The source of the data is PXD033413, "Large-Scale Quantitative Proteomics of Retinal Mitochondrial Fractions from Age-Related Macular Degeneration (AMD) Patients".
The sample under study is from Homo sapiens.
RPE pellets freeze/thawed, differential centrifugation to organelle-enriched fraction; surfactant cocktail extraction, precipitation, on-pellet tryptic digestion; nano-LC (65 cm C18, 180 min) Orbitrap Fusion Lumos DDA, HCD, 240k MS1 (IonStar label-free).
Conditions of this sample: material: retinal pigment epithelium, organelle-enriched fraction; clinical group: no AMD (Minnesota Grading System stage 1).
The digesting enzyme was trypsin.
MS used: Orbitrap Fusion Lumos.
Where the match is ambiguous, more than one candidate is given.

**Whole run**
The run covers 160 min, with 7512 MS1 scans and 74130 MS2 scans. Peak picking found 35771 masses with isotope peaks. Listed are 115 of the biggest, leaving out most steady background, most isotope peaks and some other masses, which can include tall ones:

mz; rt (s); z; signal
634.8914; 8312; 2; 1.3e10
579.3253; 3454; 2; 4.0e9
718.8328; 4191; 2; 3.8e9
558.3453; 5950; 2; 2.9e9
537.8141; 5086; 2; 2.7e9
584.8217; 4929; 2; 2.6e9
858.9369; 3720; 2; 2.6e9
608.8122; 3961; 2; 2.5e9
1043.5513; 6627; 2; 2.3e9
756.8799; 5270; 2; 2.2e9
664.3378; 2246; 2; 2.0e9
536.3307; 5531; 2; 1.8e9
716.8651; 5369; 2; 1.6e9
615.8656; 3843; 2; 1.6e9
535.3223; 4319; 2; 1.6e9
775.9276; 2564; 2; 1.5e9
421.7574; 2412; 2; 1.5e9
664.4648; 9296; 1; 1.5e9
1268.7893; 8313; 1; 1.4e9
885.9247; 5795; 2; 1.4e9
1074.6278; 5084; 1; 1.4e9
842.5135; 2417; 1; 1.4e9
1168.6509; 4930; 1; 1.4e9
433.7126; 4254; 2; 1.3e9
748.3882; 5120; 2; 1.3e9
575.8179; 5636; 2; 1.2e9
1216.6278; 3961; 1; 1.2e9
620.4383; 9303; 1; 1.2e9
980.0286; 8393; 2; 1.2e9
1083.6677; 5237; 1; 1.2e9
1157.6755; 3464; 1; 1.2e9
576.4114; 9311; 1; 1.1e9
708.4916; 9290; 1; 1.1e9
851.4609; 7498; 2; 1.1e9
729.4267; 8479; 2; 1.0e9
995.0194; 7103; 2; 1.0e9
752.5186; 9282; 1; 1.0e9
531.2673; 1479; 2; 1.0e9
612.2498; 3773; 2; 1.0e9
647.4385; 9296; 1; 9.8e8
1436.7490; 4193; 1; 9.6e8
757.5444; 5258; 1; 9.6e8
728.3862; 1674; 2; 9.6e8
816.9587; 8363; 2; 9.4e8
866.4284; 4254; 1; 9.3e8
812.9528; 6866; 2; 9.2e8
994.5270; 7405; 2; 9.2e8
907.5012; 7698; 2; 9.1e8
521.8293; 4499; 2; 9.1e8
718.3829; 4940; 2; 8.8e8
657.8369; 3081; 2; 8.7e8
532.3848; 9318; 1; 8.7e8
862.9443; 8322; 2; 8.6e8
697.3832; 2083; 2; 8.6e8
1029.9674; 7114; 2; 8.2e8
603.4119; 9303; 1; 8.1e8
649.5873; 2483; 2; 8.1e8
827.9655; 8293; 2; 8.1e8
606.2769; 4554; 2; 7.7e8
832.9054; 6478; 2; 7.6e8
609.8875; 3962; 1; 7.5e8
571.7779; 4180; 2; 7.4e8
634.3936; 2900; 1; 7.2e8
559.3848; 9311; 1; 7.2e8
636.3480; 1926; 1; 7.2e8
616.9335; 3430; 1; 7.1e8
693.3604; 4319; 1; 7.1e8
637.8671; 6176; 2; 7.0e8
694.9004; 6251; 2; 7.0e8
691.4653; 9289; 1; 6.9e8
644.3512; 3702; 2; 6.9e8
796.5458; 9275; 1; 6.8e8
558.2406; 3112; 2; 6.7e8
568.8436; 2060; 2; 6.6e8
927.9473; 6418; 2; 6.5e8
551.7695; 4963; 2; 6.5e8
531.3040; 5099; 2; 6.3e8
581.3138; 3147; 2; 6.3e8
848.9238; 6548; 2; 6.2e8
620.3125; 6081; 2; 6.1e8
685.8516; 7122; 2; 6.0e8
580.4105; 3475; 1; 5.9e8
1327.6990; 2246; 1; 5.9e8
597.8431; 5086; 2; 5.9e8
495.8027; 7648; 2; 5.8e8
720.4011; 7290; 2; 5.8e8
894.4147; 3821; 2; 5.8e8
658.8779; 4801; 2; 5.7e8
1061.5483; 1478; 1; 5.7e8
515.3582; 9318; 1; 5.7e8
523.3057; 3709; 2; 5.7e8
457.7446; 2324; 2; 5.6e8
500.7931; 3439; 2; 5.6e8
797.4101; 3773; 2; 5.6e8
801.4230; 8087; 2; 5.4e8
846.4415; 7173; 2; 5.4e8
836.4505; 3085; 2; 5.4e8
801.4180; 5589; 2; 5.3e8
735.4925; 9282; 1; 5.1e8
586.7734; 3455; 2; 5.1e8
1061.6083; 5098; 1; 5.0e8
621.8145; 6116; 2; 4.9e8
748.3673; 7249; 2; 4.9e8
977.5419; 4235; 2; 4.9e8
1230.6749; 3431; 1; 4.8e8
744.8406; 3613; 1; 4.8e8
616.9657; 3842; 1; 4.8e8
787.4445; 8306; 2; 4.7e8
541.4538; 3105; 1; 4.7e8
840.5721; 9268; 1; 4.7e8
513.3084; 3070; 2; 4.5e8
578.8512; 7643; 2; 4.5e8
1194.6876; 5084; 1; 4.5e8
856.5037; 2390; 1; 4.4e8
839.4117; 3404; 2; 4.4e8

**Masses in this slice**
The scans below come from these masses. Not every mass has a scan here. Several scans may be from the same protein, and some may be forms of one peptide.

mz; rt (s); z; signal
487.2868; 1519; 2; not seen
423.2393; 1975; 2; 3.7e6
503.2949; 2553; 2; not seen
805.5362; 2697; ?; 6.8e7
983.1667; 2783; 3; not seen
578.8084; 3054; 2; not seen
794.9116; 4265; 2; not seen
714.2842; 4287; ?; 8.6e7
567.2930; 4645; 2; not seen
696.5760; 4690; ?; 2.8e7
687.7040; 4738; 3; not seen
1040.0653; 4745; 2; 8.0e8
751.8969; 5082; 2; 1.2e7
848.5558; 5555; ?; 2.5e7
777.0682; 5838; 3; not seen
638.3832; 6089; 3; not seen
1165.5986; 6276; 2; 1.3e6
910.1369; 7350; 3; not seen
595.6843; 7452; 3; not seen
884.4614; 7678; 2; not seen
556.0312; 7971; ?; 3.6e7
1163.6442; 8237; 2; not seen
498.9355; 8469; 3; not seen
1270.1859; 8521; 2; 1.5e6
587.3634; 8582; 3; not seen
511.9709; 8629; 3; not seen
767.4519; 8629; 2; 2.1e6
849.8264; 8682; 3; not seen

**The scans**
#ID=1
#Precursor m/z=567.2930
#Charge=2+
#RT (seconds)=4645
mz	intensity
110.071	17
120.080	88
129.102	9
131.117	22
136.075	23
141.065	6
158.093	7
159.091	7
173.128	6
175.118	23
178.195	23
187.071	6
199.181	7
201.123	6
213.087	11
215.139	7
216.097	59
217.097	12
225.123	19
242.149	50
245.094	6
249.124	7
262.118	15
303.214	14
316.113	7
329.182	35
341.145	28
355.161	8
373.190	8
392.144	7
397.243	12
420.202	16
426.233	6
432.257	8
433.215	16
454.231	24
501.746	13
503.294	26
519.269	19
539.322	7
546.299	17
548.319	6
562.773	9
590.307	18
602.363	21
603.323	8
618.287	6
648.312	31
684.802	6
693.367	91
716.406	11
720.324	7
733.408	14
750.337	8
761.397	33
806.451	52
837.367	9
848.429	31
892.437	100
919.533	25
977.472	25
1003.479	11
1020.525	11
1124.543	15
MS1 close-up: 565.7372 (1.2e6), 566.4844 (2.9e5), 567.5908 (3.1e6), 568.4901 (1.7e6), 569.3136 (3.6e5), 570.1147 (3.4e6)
ID: LQMLEALC(+57.02)R
Confidence in the match: very strong, 99%
Close rivals: none
Assignments: {"892.44": "y7", "242.15": "b2", "761.40": "y6", "648.31": "y5", "175.12": "y1", "225.12": "b2-NH3", "519.27": "y4", "501.75": "y8-H2O²⁺", "373.19": "b3", "158.09": "y1-NH3"}
Apparently also in the isolation window: EGLAHLIQSC(+57.02)GLGGMR/3 at m/z 566.95, with b2 187.07, y4 420.20, y6 590.31, y7 750.34, y8 837.37

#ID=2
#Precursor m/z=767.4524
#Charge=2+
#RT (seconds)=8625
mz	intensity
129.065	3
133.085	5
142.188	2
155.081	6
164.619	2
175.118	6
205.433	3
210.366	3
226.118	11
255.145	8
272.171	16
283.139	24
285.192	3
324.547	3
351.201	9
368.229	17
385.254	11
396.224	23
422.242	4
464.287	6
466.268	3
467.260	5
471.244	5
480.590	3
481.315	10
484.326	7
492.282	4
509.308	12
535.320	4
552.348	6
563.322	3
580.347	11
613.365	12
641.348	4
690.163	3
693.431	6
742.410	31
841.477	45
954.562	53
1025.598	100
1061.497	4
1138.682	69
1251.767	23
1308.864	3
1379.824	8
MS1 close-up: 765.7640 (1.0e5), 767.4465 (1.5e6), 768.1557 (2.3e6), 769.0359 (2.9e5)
ID: GPQLLALVEEVLPR
Confidence in the match: very strong, 99%
Close rivals: none
Assignments: {"1025.60": "y9", "1138.68": "y10", "954.56": "y8", "841.48": "y7", "742.41": "y6", "283.14": "b3", "1251.77": "y11", "396.22": "b4", "368.23": "y3-NH3", "272.17": "y2", "509.31": "b5", "613.37": "y5", "226.12": "int(PQ)", "385.25": "y3", "580.35": "b6", "481.32": "a5", "255.15": "a3", "1379.82": "y12", "484.33": "y4", "552.35": "a6", "693.43": "b7", "175.12": "y1", "155.08": "b2", "471.24": "int(LVEE)", "492.28": "b5-NH3", "563.32": "b6-NH3"}

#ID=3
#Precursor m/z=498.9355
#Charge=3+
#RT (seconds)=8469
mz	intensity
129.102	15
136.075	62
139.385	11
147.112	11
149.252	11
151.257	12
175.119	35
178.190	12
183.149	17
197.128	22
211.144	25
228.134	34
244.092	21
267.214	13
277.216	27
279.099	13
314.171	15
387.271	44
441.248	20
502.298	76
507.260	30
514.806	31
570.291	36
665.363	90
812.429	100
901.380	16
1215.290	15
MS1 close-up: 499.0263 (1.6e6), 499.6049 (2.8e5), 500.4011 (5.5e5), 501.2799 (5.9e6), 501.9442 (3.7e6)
ID: INVNEIFYDLVR
Confidence in the match: very strong, 99%
Close rivals: none
Assignments: {"812.43": "y6", "665.36": "y5", "502.30": "y4", "136.08": "imm Y", "387.27": "y3", "570.29": "b5", "175.12": "y1", "228.13": "b2", "244.09": "int(NE)", "441.25": "b4", "279.10": "int(YD)"}

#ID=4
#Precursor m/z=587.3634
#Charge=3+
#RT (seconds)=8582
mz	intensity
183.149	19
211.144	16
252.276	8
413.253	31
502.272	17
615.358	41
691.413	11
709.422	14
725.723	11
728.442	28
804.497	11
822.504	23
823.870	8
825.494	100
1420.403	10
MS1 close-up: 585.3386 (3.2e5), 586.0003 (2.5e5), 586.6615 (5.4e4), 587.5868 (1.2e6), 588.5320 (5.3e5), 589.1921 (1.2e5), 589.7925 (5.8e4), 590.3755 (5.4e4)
ID: GPIGVTLALLPLLQQAR
Confidence in the match: strong, 90%
Close rivals: none
Assignments: {"825.49": "y7", "615.36": "y5", "413.25": "y7²⁺", "728.44": "y6", "822.50": "b9", "183.15": "int(PI-CO)", "502.27": "y4", "211.14": "int(PI)", "709.42": "b8", "691.41": "b8-H2O", "804.50": "b9-H2O"}

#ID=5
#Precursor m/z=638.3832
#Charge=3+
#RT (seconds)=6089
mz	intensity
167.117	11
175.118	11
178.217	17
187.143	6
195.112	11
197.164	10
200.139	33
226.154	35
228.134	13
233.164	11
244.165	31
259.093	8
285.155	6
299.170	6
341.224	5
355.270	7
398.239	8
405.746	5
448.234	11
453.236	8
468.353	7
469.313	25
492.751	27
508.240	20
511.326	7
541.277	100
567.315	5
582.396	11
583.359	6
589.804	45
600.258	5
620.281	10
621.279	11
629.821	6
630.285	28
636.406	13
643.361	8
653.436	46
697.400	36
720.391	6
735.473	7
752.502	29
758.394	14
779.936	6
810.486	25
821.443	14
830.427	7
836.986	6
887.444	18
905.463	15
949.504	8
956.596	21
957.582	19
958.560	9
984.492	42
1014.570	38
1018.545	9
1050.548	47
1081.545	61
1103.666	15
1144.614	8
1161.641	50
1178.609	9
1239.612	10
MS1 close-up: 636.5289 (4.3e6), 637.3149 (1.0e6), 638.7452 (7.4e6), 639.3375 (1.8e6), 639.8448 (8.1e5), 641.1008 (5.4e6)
ID: KIILNAVFGFINNPKPK
Confidence in the match: very strong, 99%
Close rivals: none
Assignments: {"1161.64": "y10", "653.44": "b6", "1014.57": "y9", "697.40": "y6", "226.15": "y2-H2O", "244.17": "y2", "752.50": "b7", "810.49": "y7", "469.31": "y4", "956.60": "b9", "1103.67": "b10", "636.41": "b6-NH3", "582.40": "b5", "1144.61": "y10-NH3", "398.24": "int(LNAV)", "355.27": "b3", "735.47": "b7-NH3", "468.35": "b4", "299.17": "int(LNA)", "285.16": "int(NAV)", "779.94": "y14²⁺", "583.36": "y5", "405.75": "y7²⁺"}

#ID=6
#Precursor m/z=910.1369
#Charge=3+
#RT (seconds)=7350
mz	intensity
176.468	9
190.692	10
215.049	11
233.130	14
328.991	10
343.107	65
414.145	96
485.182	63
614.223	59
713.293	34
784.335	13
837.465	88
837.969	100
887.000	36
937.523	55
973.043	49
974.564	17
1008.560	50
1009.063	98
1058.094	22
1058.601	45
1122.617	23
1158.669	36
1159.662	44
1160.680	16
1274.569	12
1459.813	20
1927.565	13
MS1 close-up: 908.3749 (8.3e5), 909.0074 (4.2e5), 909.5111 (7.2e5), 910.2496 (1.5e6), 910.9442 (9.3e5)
ID: C(+39.99)AQAAEVAATVPGAGVGNVGLRPPMVPR
Confidence in the match: weak, 40%
Close rivals: none
Assignments: {"837.97": "y17²⁺ iso1", "1009.06": "y21²⁺ iso1", "414.15": "b4", "837.47": "y17²⁺", "343.11": "b3", "485.18": "b5", "614.22": "b6", "937.52": "y19²⁺", "1008.56": "y21²⁺", "973.04": "y20²⁺", "1058.60": "y22²⁺ iso1", "887.00": "y18²⁺", "713.29": "b7", "1122.62": "y23²⁺", "1058.09": "y22²⁺", "784.34": "b8", "215.05": "b2"}

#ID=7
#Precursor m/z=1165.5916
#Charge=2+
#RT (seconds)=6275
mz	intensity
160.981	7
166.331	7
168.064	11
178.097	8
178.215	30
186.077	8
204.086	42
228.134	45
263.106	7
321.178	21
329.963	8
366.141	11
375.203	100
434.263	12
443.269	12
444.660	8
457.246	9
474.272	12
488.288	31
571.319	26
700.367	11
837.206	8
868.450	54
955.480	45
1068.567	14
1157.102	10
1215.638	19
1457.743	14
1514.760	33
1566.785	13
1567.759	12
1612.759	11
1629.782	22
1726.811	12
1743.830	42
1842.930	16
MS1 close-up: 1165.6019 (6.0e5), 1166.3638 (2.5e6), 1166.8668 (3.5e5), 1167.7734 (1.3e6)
ID: INFLVNN(+0.98)GGGQFLSPAEHISSK
Confidence in the match: very strong, 98%
Close rivals: none
Assignments: {"375.20": "b3", "868.45": "y8", "228.13": "b2", "955.48": "y9", "1743.83": "y17", "1514.76": "y15", "488.29": "b4", "571.32": "y5", "1629.78": "y16", "321.18": "y3", "1215.64": "y11", "1457.74": "y14", "1068.57": "y10", "474.27": "int(NFLV)", "1726.81": "y17-NH3", "434.26": "y4", "700.37": "y6", "1612.76": "y16-NH3"}

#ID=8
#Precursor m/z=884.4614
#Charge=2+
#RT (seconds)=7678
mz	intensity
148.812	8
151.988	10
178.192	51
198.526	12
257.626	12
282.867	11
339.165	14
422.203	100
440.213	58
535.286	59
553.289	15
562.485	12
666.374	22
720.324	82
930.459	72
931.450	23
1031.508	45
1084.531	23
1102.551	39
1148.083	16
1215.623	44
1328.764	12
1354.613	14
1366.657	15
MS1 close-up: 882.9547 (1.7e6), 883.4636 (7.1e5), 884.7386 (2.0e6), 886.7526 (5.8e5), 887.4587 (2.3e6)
ID: (-17.03)-QQVTILATPLPEESMK
Confidence in the match: strong, 90%
Close rivals: none
Assignments: {"422.20": "b4-H2O", "720.32": "y6", "930.46": "y8", "535.29": "b5-H2O", "440.21": "b4", "1031.51": "y9", "1215.62": "y11", "1102.55": "y10", "1084.53": "y10-H2O", "666.37": "b6", "553.29": "b5", "339.17": "b3"}

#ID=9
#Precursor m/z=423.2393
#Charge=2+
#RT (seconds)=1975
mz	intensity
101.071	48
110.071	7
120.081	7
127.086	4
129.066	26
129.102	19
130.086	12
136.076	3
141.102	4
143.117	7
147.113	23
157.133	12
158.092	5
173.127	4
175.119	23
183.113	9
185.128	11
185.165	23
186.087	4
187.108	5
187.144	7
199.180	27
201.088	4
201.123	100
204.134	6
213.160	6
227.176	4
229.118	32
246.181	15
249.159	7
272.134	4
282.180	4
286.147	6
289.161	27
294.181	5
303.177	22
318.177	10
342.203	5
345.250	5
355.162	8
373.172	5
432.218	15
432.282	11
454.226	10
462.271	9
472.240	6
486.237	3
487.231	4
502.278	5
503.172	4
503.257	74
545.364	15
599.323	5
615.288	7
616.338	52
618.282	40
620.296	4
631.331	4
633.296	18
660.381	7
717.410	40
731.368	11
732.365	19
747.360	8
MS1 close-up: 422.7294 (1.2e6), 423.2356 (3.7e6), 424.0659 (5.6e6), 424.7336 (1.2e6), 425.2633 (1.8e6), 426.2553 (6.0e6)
ID: GAGDLSVVK
Confidence in the match: very strong, 99%
Close rivals: none
Assignments: {"101.07": "a2", "717.41": "y7", "129.07": "b2", "147.11": "y1", "129.10": "y1-H2O", "545.36": "y5", "246.18": "y2", "130.09": "y1-NH3", "432.28": "y4", "345.25": "y3", "373.17": "int(GDLS)", "158.09": "a3", "186.09": "b3"}
Apparently also in the isolation window: LLDVDNR/2 at m/z 422.73, with y1 175.12, b2 227.18, y2 289.16, b3 342.20, y4 503.26, y5 618.28, y6 731.37

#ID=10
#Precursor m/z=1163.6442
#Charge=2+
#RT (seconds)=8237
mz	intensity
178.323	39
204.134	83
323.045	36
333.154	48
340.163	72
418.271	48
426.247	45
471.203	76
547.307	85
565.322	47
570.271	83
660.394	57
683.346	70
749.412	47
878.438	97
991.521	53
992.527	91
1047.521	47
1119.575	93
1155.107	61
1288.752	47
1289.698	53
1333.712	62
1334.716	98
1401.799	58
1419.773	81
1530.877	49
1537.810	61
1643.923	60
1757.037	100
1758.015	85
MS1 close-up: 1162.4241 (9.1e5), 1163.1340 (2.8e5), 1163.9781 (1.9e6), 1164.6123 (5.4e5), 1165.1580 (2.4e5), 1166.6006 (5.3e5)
ID: TTHMVLLEIIKEEGLLAPYR
Confidence in the match: strong, 90%
Close rivals: none
Assignments: {"1757.04": "y15", "570.27": "b5", "471.20": "b4", "340.16": "b3", "683.35": "b6", "1537.81": "b13", "1643.92": "y14", "1401.80": "y12", "1530.88": "y13"}

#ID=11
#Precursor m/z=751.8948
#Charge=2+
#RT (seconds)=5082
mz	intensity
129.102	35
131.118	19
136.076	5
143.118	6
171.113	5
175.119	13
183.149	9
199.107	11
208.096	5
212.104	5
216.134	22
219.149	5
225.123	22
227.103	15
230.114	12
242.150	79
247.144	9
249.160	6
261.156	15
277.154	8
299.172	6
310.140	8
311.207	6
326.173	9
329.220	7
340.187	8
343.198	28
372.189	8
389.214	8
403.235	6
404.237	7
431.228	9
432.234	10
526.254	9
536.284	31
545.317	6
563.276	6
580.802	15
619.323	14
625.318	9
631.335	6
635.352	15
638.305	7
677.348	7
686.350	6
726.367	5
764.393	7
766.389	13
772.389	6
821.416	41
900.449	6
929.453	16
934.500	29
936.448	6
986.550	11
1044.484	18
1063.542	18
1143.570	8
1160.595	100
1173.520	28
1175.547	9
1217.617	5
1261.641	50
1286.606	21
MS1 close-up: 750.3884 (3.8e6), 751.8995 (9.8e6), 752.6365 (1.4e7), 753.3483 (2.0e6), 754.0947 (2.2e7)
ID: IQTPELGEVFQNK
Confidence in the match: very strong, 99%
Close rivals: none
Assignments: {"1160.60": "y10", "242.15": "b2", "1261.64": "y11", "821.42": "y7", "129.10": "y1-H2O", "536.28": "y4", "934.50": "y8", "343.20": "b3", "225.12": "b2-NH3", "1063.54": "y9", "261.16": "y2", "580.80": "y10²⁺", "227.10": "int(PE)", "635.35": "y5", "230.11": "int(QT)", "199.11": "int(TP)", "625.32": "int(PELGEV)", "326.17": "b3-NH3", "526.25": "int(PELGE)", "247.14": "int(VF)", "389.21": "y3", "372.19": "y3-NH3", "340.19": "int(PEL)", "1143.57": "y10-NH3", "764.39": "y6", "143.12": "int(LG-CO)", "686.35": "y12-H2O²⁺", "212.10": "int(QT-H2O)", "219.15": "int(VF-CO)", "171.11": "int(LG)"}
Apparently also in the isolation window: SKIEDYFPEFAR/2 at m/z 751.37, with y1 175.12, b2 216.13, b3 329.22, y5 619.32, y6 766.39, y7 929.45, y8 1044.48, y9 1173.52, y10 1286.61

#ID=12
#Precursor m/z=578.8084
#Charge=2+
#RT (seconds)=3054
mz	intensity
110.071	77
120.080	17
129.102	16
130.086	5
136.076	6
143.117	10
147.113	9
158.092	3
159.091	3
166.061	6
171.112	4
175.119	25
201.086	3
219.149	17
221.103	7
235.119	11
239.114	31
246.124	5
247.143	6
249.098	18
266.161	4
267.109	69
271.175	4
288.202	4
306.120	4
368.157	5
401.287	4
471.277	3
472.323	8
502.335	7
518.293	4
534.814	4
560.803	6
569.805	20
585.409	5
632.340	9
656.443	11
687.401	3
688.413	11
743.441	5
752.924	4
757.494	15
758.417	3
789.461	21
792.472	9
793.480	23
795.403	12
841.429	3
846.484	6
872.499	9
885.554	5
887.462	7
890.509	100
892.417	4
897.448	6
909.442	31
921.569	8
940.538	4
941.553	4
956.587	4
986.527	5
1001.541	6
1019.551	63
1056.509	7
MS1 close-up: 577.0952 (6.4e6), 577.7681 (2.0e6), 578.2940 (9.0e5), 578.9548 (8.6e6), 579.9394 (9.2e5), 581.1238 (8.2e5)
ID: HETTWTILR
Confidence in the match: very strong, 99%
Close rivals: none
Assignments: {"890.51": "y7", "110.07": "imm H", "267.11": "b2", "1019.55": "y8", "239.11": "a2", "175.12": "y1", "789.46": "y6", "569.81": "prec-H2O²⁺", "249.10": "b2-H2O", "688.41": "y5", "872.50": "y7-H2O", "502.34": "y4", "1001.54": "y8-H2O", "368.16": "b3", "288.20": "y2", "401.29": "y3", "271.18": "y2-NH3", "159.09": "imm W", "158.09": "y1-NH3"}
Apparently also in the isolation window: VFNYNTLER/2 at m/z 578.29, with b2 247.14, y4 518.29, y5 632.34, y6 795.40, y7 909.44, y8 1056.51

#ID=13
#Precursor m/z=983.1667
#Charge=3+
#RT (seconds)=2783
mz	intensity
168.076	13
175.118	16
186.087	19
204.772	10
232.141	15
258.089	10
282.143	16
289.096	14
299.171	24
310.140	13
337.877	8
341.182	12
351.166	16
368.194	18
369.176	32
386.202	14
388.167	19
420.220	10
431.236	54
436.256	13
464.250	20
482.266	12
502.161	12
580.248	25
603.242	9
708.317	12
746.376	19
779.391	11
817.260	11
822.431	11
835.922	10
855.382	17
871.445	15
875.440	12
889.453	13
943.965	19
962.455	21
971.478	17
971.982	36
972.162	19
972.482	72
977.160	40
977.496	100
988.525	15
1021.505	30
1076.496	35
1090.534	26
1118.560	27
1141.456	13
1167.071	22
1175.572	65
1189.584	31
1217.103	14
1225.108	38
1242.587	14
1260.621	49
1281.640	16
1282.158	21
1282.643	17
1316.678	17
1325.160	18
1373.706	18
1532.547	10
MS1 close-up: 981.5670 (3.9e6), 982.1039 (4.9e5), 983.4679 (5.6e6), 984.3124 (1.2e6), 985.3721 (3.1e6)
ID: no confident match

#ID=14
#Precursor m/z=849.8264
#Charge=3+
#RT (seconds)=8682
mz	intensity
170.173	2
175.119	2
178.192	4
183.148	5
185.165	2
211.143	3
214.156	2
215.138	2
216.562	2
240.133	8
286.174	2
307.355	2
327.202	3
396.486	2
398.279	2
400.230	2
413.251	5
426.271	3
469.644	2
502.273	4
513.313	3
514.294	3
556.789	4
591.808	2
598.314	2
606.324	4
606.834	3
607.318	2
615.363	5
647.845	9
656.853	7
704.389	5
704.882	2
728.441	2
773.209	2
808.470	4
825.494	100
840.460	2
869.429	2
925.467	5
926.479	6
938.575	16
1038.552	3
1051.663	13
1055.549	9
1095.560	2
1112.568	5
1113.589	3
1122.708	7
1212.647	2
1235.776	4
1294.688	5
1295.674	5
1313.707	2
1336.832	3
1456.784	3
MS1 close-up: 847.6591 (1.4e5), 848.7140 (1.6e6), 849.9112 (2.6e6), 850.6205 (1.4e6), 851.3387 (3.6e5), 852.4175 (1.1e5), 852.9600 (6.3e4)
Relative to scan 4, this peptide measures about 787.39 Da heavier. Shared peaks include scan 4's y4, y5, y6, y7 and y7²⁺.
ID: VLNVNTM(+15.99)GPIGVTLALLPLLQQAR
Confidence in the match: very strong, 99%
Close rivals: none
Assignments: {"825.49": "y7", "938.58": "y8", "1051.66": "y9", "1055.55": "b10", "1122.71": "y10", "1294.69": "b13-H2O", "615.36": "y5", "413.25": "y7²⁺", "1112.57": "b11", "1295.67": "b13-NH3", "183.15": "int(PI-CO)", "502.27": "y4", "1235.78": "y11", "808.47": "y7-NH3", "1336.83": "y12", "211.14": "int(PI)", "327.20": "b3", "426.27": "b4", "1095.56": "b11-NH3", "728.44": "y6", "175.12": "y1", "398.28": "a4", "185.17": "a2", "215.14": "int(TL)", "286.17": "int(TLA)"}

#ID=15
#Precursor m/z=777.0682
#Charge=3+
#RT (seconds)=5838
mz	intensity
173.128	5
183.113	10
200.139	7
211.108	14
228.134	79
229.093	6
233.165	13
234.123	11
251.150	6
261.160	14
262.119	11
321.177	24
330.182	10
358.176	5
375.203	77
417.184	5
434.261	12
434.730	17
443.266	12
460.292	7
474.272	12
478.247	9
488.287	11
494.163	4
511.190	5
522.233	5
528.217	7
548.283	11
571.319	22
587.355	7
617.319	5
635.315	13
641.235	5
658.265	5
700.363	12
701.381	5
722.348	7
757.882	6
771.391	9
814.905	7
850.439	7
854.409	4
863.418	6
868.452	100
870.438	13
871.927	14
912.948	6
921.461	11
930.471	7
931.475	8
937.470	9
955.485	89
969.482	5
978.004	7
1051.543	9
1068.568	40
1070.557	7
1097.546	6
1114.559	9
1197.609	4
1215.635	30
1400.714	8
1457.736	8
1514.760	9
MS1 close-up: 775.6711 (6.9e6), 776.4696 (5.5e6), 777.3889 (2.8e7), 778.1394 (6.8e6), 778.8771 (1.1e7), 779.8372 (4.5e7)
Compared with scan 7, this peptide measures about 0.99 Da lighter. Shared peaks include that scan's y5, y6, y8, y9, y10, y11, y14 and y15.
ID: INFLVNNGGGQFLSPAEHISSK
Confidence in the match: very strong, 99%
Close rivals: none
Assignments: {"868.45": "y8", "955.49": "y9", "228.13": "b2", "375.20": "b3", "1068.57": "y10", "1215.64": "y11", "321.18": "y3", "571.32": "y5", "434.73": "y8²⁺", "871.93": "y17²⁺", "211.11": "b2-NH3", "261.16": "int(FL)", "635.32": "int(PAEHIS)", "233.17": "int(FL-CO)", "434.26": "y4", "700.36": "y6", "474.27": "int(NFLV)", "921.46": "y18²⁺", "262.12": "int(NF)", "488.29": "b4", "234.12": "int(NF-CO)", "548.28": "int(PAEHI)", "1514.76": "y15", "1114.56": "b11", "478.25": "y9²⁺", "1051.54": "y20²⁺", "937.47": "y9-H2O", "1457.74": "y14", "1400.71": "y13", "850.44": "y8-H2O", "978.00": "y19²⁺", "200.14": "a2", "460.29": "a4", "814.91": "y16²⁺", "587.36": "b5", "1097.55": "b11-NH3", "757.88": "y15²⁺", "863.42": "y17-NH3²⁺", "912.95": "y18-NH3²⁺", "251.15": "int(HI)", "229.09": "int(NN)", "969.48": "b10-NH3", "358.18": "b3-NH3"}

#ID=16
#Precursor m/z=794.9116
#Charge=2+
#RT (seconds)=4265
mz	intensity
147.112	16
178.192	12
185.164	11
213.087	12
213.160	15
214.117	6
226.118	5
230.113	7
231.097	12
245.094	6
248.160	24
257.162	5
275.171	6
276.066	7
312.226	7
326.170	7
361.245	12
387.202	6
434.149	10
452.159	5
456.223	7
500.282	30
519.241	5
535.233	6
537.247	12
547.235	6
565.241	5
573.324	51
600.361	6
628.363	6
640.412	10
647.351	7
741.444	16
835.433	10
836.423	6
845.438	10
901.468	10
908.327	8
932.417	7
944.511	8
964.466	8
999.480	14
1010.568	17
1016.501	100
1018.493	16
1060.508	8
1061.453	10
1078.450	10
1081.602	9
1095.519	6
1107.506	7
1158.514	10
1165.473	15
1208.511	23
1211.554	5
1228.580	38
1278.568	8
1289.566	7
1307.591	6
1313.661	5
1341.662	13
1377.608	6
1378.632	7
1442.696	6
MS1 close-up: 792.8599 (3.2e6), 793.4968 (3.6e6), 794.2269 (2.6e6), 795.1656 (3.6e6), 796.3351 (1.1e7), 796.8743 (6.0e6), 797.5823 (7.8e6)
ID: RIMNLIC(+57.02)DPDLTK
Confidence in the match: very strong, 99%
Close rivals: none
Assignments: {"1016.50": "b8", "573.32": "y5", "1228.58": "b10", "248.16": "y2", "147.11": "y1", "741.44": "b6", "999.48": "b8-NH3", "1341.66": "b11", "361.25": "y3", "213.09": "int(DP)", "901.47": "b7", "326.17": "int(PDL)", "276.07": "int(C(+57.02)D)", "628.36": "b5", "600.36": "a5", "1211.55": "b10-NH3", "1313.66": "a11"}

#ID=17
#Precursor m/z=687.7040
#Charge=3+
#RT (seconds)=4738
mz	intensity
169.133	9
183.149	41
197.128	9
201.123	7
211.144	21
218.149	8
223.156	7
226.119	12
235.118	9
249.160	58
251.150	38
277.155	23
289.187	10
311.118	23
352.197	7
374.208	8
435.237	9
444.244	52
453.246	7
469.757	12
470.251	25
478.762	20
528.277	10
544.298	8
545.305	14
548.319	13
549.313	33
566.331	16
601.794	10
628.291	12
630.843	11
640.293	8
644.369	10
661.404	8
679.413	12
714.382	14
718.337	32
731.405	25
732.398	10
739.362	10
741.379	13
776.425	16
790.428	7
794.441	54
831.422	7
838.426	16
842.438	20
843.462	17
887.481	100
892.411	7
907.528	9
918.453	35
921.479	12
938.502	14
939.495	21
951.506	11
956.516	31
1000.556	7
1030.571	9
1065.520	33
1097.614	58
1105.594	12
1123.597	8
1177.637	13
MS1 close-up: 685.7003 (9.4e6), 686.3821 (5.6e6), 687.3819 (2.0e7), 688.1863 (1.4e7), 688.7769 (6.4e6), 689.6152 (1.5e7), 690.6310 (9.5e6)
ID: LHTTLLDITD(-18.01)PQSVQQAAK
Confidence in the match: weak, 50%
Close rivals: LHTTLLDIT(-18.01)DPQSVQQAAK - weak, 40%
Too few site-determining ions to place the modification firmly.
Assignments under the best match: {"794.44": "b7", "251.15": "b2", "956.52": "y9", "470.25": "y9-NH3²⁺", "731.41": "y7", "939.50": "y9-NH3", "478.76": "y9²⁺", "842.44": "y8-NH3", "566.33": "b5", "776.43": "b7-H2O", "938.50": "y9-H2O", "545.31": "y5", "714.38": "y7-NH3", "548.32": "b5-H2O", "469.76": "y9-H2O²⁺", "1105.59": "b10", "679.41": "b6", "289.19": "y3", "644.37": "y6", "528.28": "y5-NH3", "435.24": "b4-H2O", "907.53": "b8", "218.15": "y2", "544.30": "b10-H2O²⁺", "661.40": "b6-H2O", "201.12": "y2-NH3", "453.25": "b4", "352.20": "b3", "223.16": "a2"}

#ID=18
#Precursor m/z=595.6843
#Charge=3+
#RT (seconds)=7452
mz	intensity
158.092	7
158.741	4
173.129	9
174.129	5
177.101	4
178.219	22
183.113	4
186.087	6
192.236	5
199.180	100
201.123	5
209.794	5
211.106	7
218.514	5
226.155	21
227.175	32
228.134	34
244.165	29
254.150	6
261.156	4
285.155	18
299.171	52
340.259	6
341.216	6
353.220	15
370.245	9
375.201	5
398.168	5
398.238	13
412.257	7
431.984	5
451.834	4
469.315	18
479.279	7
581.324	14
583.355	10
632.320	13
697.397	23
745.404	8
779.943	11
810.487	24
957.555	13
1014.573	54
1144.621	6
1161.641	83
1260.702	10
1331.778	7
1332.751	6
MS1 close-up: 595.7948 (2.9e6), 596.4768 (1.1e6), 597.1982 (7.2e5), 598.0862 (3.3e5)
Compared with scan 5, this peptide measures about 128.10 Da lighter. The peaks in common include that scan's y2, y4, y5, y6, y7, y9, y10 and y14²⁺. Moved by the same mass: scan 5's b3 to 227.18 (b2 here), b4 to 340.26 (b3 here).
ID: IILNAVFGFINNPKPK
Confidence in the match: very strong, 99%
Close rivals: none
Assignments: {"199.18": "a2", "1161.64": "y10", "1014.57": "y9", "299.17": "int(LNA)", "228.13": "int(LN)", "227.18": "b2", "244.17": "y2", "810.49": "y7", "697.40": "y6", "226.16": "y2-H2O", "469.32": "y4", "285.16": "int(NAV)", "581.32": "y10²⁺", "957.56": "y8", "398.24": "int(LNAV)", "779.94": "y14²⁺", "583.36": "y5", "1260.70": "y11", "158.09": "int(NA-CO)", "412.26": "int(ILNA)", "479.28": "y8²⁺", "341.22": "int(ILN)", "1144.62": "y10-NH3", "340.26": "b3", "186.09": "int(NA)", "375.20": "int(FIN)"}

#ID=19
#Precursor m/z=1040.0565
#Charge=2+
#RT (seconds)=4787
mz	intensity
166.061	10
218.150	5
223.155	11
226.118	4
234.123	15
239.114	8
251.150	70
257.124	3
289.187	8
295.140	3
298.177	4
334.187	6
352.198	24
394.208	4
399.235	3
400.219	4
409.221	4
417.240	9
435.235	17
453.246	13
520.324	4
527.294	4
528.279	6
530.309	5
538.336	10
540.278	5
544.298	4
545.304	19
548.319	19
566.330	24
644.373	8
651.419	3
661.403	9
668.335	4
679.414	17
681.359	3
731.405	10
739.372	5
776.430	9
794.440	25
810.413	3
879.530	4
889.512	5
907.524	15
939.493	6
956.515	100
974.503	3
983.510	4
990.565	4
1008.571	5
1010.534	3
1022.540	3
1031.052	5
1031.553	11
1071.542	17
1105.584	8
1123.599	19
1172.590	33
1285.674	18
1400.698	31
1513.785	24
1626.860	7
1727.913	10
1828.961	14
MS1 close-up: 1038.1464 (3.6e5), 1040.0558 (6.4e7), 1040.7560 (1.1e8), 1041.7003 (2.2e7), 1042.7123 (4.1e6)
ID: LHTTLLDITDPQSVQQAAK
Confidence in the match: very strong, 99%
Close rivals: none
Assignments: {"956.52": "y9", "251.15": "b2", "1172.59": "y11", "1400.70": "y13", "794.44": "b7", "1513.79": "y14", "352.20": "b3", "566.33": "b5", "1123.60": "b10", "548.32": "b5-H2O", "545.30": "y5", "1285.67": "y12", "679.41": "b6", "1071.54": "y10", "435.24": "b4-H2O", "907.52": "b8", "1828.96": "y17", "453.25": "b4", "1031.55": "prec-NH3²⁺", "223.16": "a2", "731.41": "y7", "1727.91": "y16", "538.34": "a5", "776.43": "b7-H2O", "661.40": "b6-H2O", "239.11": "int(HT)", "289.19": "y3", "1105.58": "b10-H2O", "644.37": "y6", "1626.86": "y15", "939.49": "y9-NH3", "334.19": "b3-H2O", "528.28": "y5-NH3", "218.15": "y2", "889.51": "b8-H2O", "1008.57": "b9", "1031.05": "prec-H2O²⁺", "540.28": "int(PQSVQ)", "990.57": "b9-H2O", "668.34": "int(PQSVQQ)", "226.12": "int(PQ)", "879.53": "a8", "983.51": "y18²⁺", "400.22": "y4-NH3", "651.42": "a6", "974.50": "y18-H2O²⁺", "257.12": "int(QQ)", "399.24": "y4-H2O"}

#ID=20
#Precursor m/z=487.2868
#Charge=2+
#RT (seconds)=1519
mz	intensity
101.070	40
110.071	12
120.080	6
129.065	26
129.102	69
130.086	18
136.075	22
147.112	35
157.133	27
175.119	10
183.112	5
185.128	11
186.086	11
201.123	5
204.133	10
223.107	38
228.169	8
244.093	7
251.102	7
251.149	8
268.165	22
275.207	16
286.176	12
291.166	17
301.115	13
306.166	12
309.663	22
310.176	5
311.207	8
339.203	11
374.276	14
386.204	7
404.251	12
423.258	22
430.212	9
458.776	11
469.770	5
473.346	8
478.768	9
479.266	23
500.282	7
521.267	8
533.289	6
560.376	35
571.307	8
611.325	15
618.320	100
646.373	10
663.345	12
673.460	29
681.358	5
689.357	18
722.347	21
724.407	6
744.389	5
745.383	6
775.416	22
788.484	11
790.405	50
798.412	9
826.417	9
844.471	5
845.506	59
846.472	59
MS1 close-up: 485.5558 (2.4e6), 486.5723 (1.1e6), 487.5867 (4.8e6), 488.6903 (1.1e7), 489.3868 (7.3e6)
Against scan 9, the neutral mass is about 128.10 Da heavier. Shared peaks include scan 9's b2, b3 and y1. Moved by the same mass: scan 9's y2 to 374.28 (y3 here), y3 to 473.35 (y4 here), y4 to 560.38 (y5 here), y5 to 673.46 (y6 here), y7 to 845.51 (y8 here).
ID: GAGDLSVVKK
Confidence in the match: very strong, 99%
Close rivals: none
Assignments: {"129.10": "y1-H2O", "845.51": "y8", "101.07": "a2", "560.38": "y5", "147.11": "y1", "673.46": "y6", "129.07": "b2", "423.26": "y8²⁺", "130.09": "y1-NH3", "275.21": "y2", "374.28": "y3", "301.12": "b4", "186.09": "b3", "788.48": "y7", "458.78": "y9²⁺", "478.77": "prec-NH3²⁺", "473.35": "y4", "244.09": "int(AGD)", "681.36": "b8-H2O"}
Apparently also in the isolation window: ALTAPSTSAR/2 at m/z 487.77, with y1 175.12, b2 185.13, b3 286.18, y5 521.27, y6 618.32, y7 689.36, y8 790.41

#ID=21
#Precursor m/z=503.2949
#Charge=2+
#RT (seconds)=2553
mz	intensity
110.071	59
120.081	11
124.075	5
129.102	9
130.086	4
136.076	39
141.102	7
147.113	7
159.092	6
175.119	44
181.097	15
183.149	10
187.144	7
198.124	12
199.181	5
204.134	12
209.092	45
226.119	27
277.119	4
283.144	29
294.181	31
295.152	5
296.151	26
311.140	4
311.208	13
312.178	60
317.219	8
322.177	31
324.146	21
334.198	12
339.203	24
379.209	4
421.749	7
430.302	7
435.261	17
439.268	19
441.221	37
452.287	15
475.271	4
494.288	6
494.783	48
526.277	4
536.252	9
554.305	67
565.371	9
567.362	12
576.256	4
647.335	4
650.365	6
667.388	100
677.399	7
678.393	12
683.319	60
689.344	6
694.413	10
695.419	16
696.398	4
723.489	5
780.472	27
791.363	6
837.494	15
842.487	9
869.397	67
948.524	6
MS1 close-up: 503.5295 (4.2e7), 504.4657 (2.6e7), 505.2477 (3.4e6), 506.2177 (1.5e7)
ID: PQILEIHR
Confidence in the match: weak, 60%
Close rivals: PIQLEIHR - very weak, 10%
The order of two neighbouring residues is in doubt.
Assignments under the best match: {"667.39": "y5", "554.31": "y4", "312.18": "y2", "110.07": "imm H", "494.78": "prec-NH3²⁺", "209.09": "b2-NH3", "175.12": "y1", "322.18": "b3-NH3", "780.47": "y6", "226.12": "b2", "339.20": "b3", "435.26": "b4-NH3", "452.29": "b4", "311.21": "a3", "334.20": "y5²⁺", "198.12": "a2", "694.41": "b6", "650.37": "y5-NH3", "494.29": "prec-H2O²⁺", "295.15": "y2-NH3"}

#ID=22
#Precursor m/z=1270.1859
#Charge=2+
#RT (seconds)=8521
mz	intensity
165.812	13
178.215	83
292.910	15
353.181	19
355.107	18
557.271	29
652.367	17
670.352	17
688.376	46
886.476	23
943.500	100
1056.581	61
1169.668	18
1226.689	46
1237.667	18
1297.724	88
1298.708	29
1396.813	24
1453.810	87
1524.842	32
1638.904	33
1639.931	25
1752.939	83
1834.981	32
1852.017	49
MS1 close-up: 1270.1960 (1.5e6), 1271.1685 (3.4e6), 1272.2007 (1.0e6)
ID: EAGLFGLVNNAGVAGIIGPTPW(+15.99)LTR
Confidence in the match: weak, 55%
Close rivals: EAGLFGLVNNAGVAGIIGPTP(+15.99)WLTR - very weak, 20%
Too few site-determining ions to place the modification firmly.
Assignments under the best match: {"943.50": "y8", "1297.72": "y12", "1453.81": "y14", "1752.94": "y17", "1056.58": "y9", "1852.02": "b20", "1226.69": "y11", "688.38": "b7", "1638.90": "y16", "1524.84": "y15", "1834.98": "b20-NH3", "557.27": "b6-H2O", "1396.81": "y13", "886.48": "y7", "353.18": "b4-H2O", "1169.67": "y10", "670.35": "b7-H2O"}

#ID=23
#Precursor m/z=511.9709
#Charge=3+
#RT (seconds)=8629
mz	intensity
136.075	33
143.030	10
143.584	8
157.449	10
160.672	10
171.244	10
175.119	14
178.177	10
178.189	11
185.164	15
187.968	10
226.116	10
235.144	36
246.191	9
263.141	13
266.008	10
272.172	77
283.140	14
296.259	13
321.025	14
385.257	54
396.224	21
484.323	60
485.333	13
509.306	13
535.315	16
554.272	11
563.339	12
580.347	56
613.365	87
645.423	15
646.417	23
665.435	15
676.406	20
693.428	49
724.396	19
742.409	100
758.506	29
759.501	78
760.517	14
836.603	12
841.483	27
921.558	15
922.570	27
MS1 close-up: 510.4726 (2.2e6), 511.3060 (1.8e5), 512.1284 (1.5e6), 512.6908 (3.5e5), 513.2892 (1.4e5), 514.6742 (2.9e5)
The same neutral mass as scan 2, at another charge and at about the same time. Recurring here: scan 2's b7, y1, y2, y3, y4, y5, y6 and y7.
ID: GPQLLALVEEVLPR
Confidence in the match: very strong, 99%
Close rivals: none
Assignments: {"742.41": "y6", "613.37": "y5", "272.17": "y2", "484.32": "y4", "580.35": "b6", "385.26": "y3", "693.43": "b7", "841.48": "y7", "396.22": "b4", "676.41": "b7-NH3", "724.40": "y6-H2O", "665.44": "a7", "283.14": "b3", "175.12": "y1", "509.31": "b5"}

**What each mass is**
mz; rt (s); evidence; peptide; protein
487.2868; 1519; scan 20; GAGDLSVVKK; PECR
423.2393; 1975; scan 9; GAGDLSVVK; PECR
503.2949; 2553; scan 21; PQILEIHR (uncertain); -
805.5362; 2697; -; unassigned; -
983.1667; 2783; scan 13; unassigned; -
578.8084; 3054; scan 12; HETTWTILR; RHOT2
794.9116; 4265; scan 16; RIMNLIC(+57.02)DPDLTK; RDH5
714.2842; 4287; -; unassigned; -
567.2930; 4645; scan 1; LQMLEALC(+57.02)R; LARGE2
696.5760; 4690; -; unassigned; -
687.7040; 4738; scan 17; LHTTLLDITD(-18.01)PQSVQQAAK (site uncertain); RDH5
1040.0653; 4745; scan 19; LHTTLLDITDPQSVQQAAK; RDH5
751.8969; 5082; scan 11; IQTPELGEVFQNK; MIA3
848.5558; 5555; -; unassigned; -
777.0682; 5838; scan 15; INFLVNNGGGQFLSPAEHISSK; PECR
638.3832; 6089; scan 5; KIILNAVFGFINNPKPK; TOR1A
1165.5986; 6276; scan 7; INFLVNN(+0.98)GGGQFLSPAEHISSK; PECR
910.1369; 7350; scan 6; C(+39.99)AQAAEVAATVPGAGVGNVGLRPPMVPR (only a guess); LPCAT2, if the peptide is right
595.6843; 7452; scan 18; IILNAVFGFINNPKPK; TOR1A
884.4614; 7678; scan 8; (-17.03)-QQVTILATPLPEESMK; STX4
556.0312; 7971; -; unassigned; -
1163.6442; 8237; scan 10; TTHMVLLEIIKEEGLLAPYR; SLC25A17
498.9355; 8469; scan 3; INVNEIFYDLVR; RAP1A (or a close relative)
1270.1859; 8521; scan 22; EAGLFGLVNNAGVAGIIGPTPW(+15.99)LTR (uncertain); RDH5, if the peptide is right
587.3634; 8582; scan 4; GPIGVTLALLPLLQQAR; RDH5
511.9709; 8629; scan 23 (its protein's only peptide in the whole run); GPQLLALVEEVLPR; PODXL2 (rests on one peptide)
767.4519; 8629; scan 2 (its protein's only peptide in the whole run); GPQLLALVEEVLPR; PODXL2 (rests on one peptide)
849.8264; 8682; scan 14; VLNVNTM(+15.99)GPIGVTLALLPLLQQAR; RDH5

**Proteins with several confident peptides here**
- Scans 4, 14, 16, 17 and 19: 4 peptides of Retinol dehydrogenase 5 (RDH5, Q92781). These scans cover residues 76-94, 132-155 and 251-263 of its 318 residues. Scan 22 may belong here too.
- Scans 5 and 18: 2 peptides of Torsin-1A (TOR1A, O14656). These scans cover residues 77-93 of its 332 residues.
- Scans 7, 9, 15 and 20: 3 peptides of Peroxisomal trans-2-enoyl-CoA reductase (PECR, Q9BY49). These scans cover residues 101-122 and 283-292 of its 303 residues.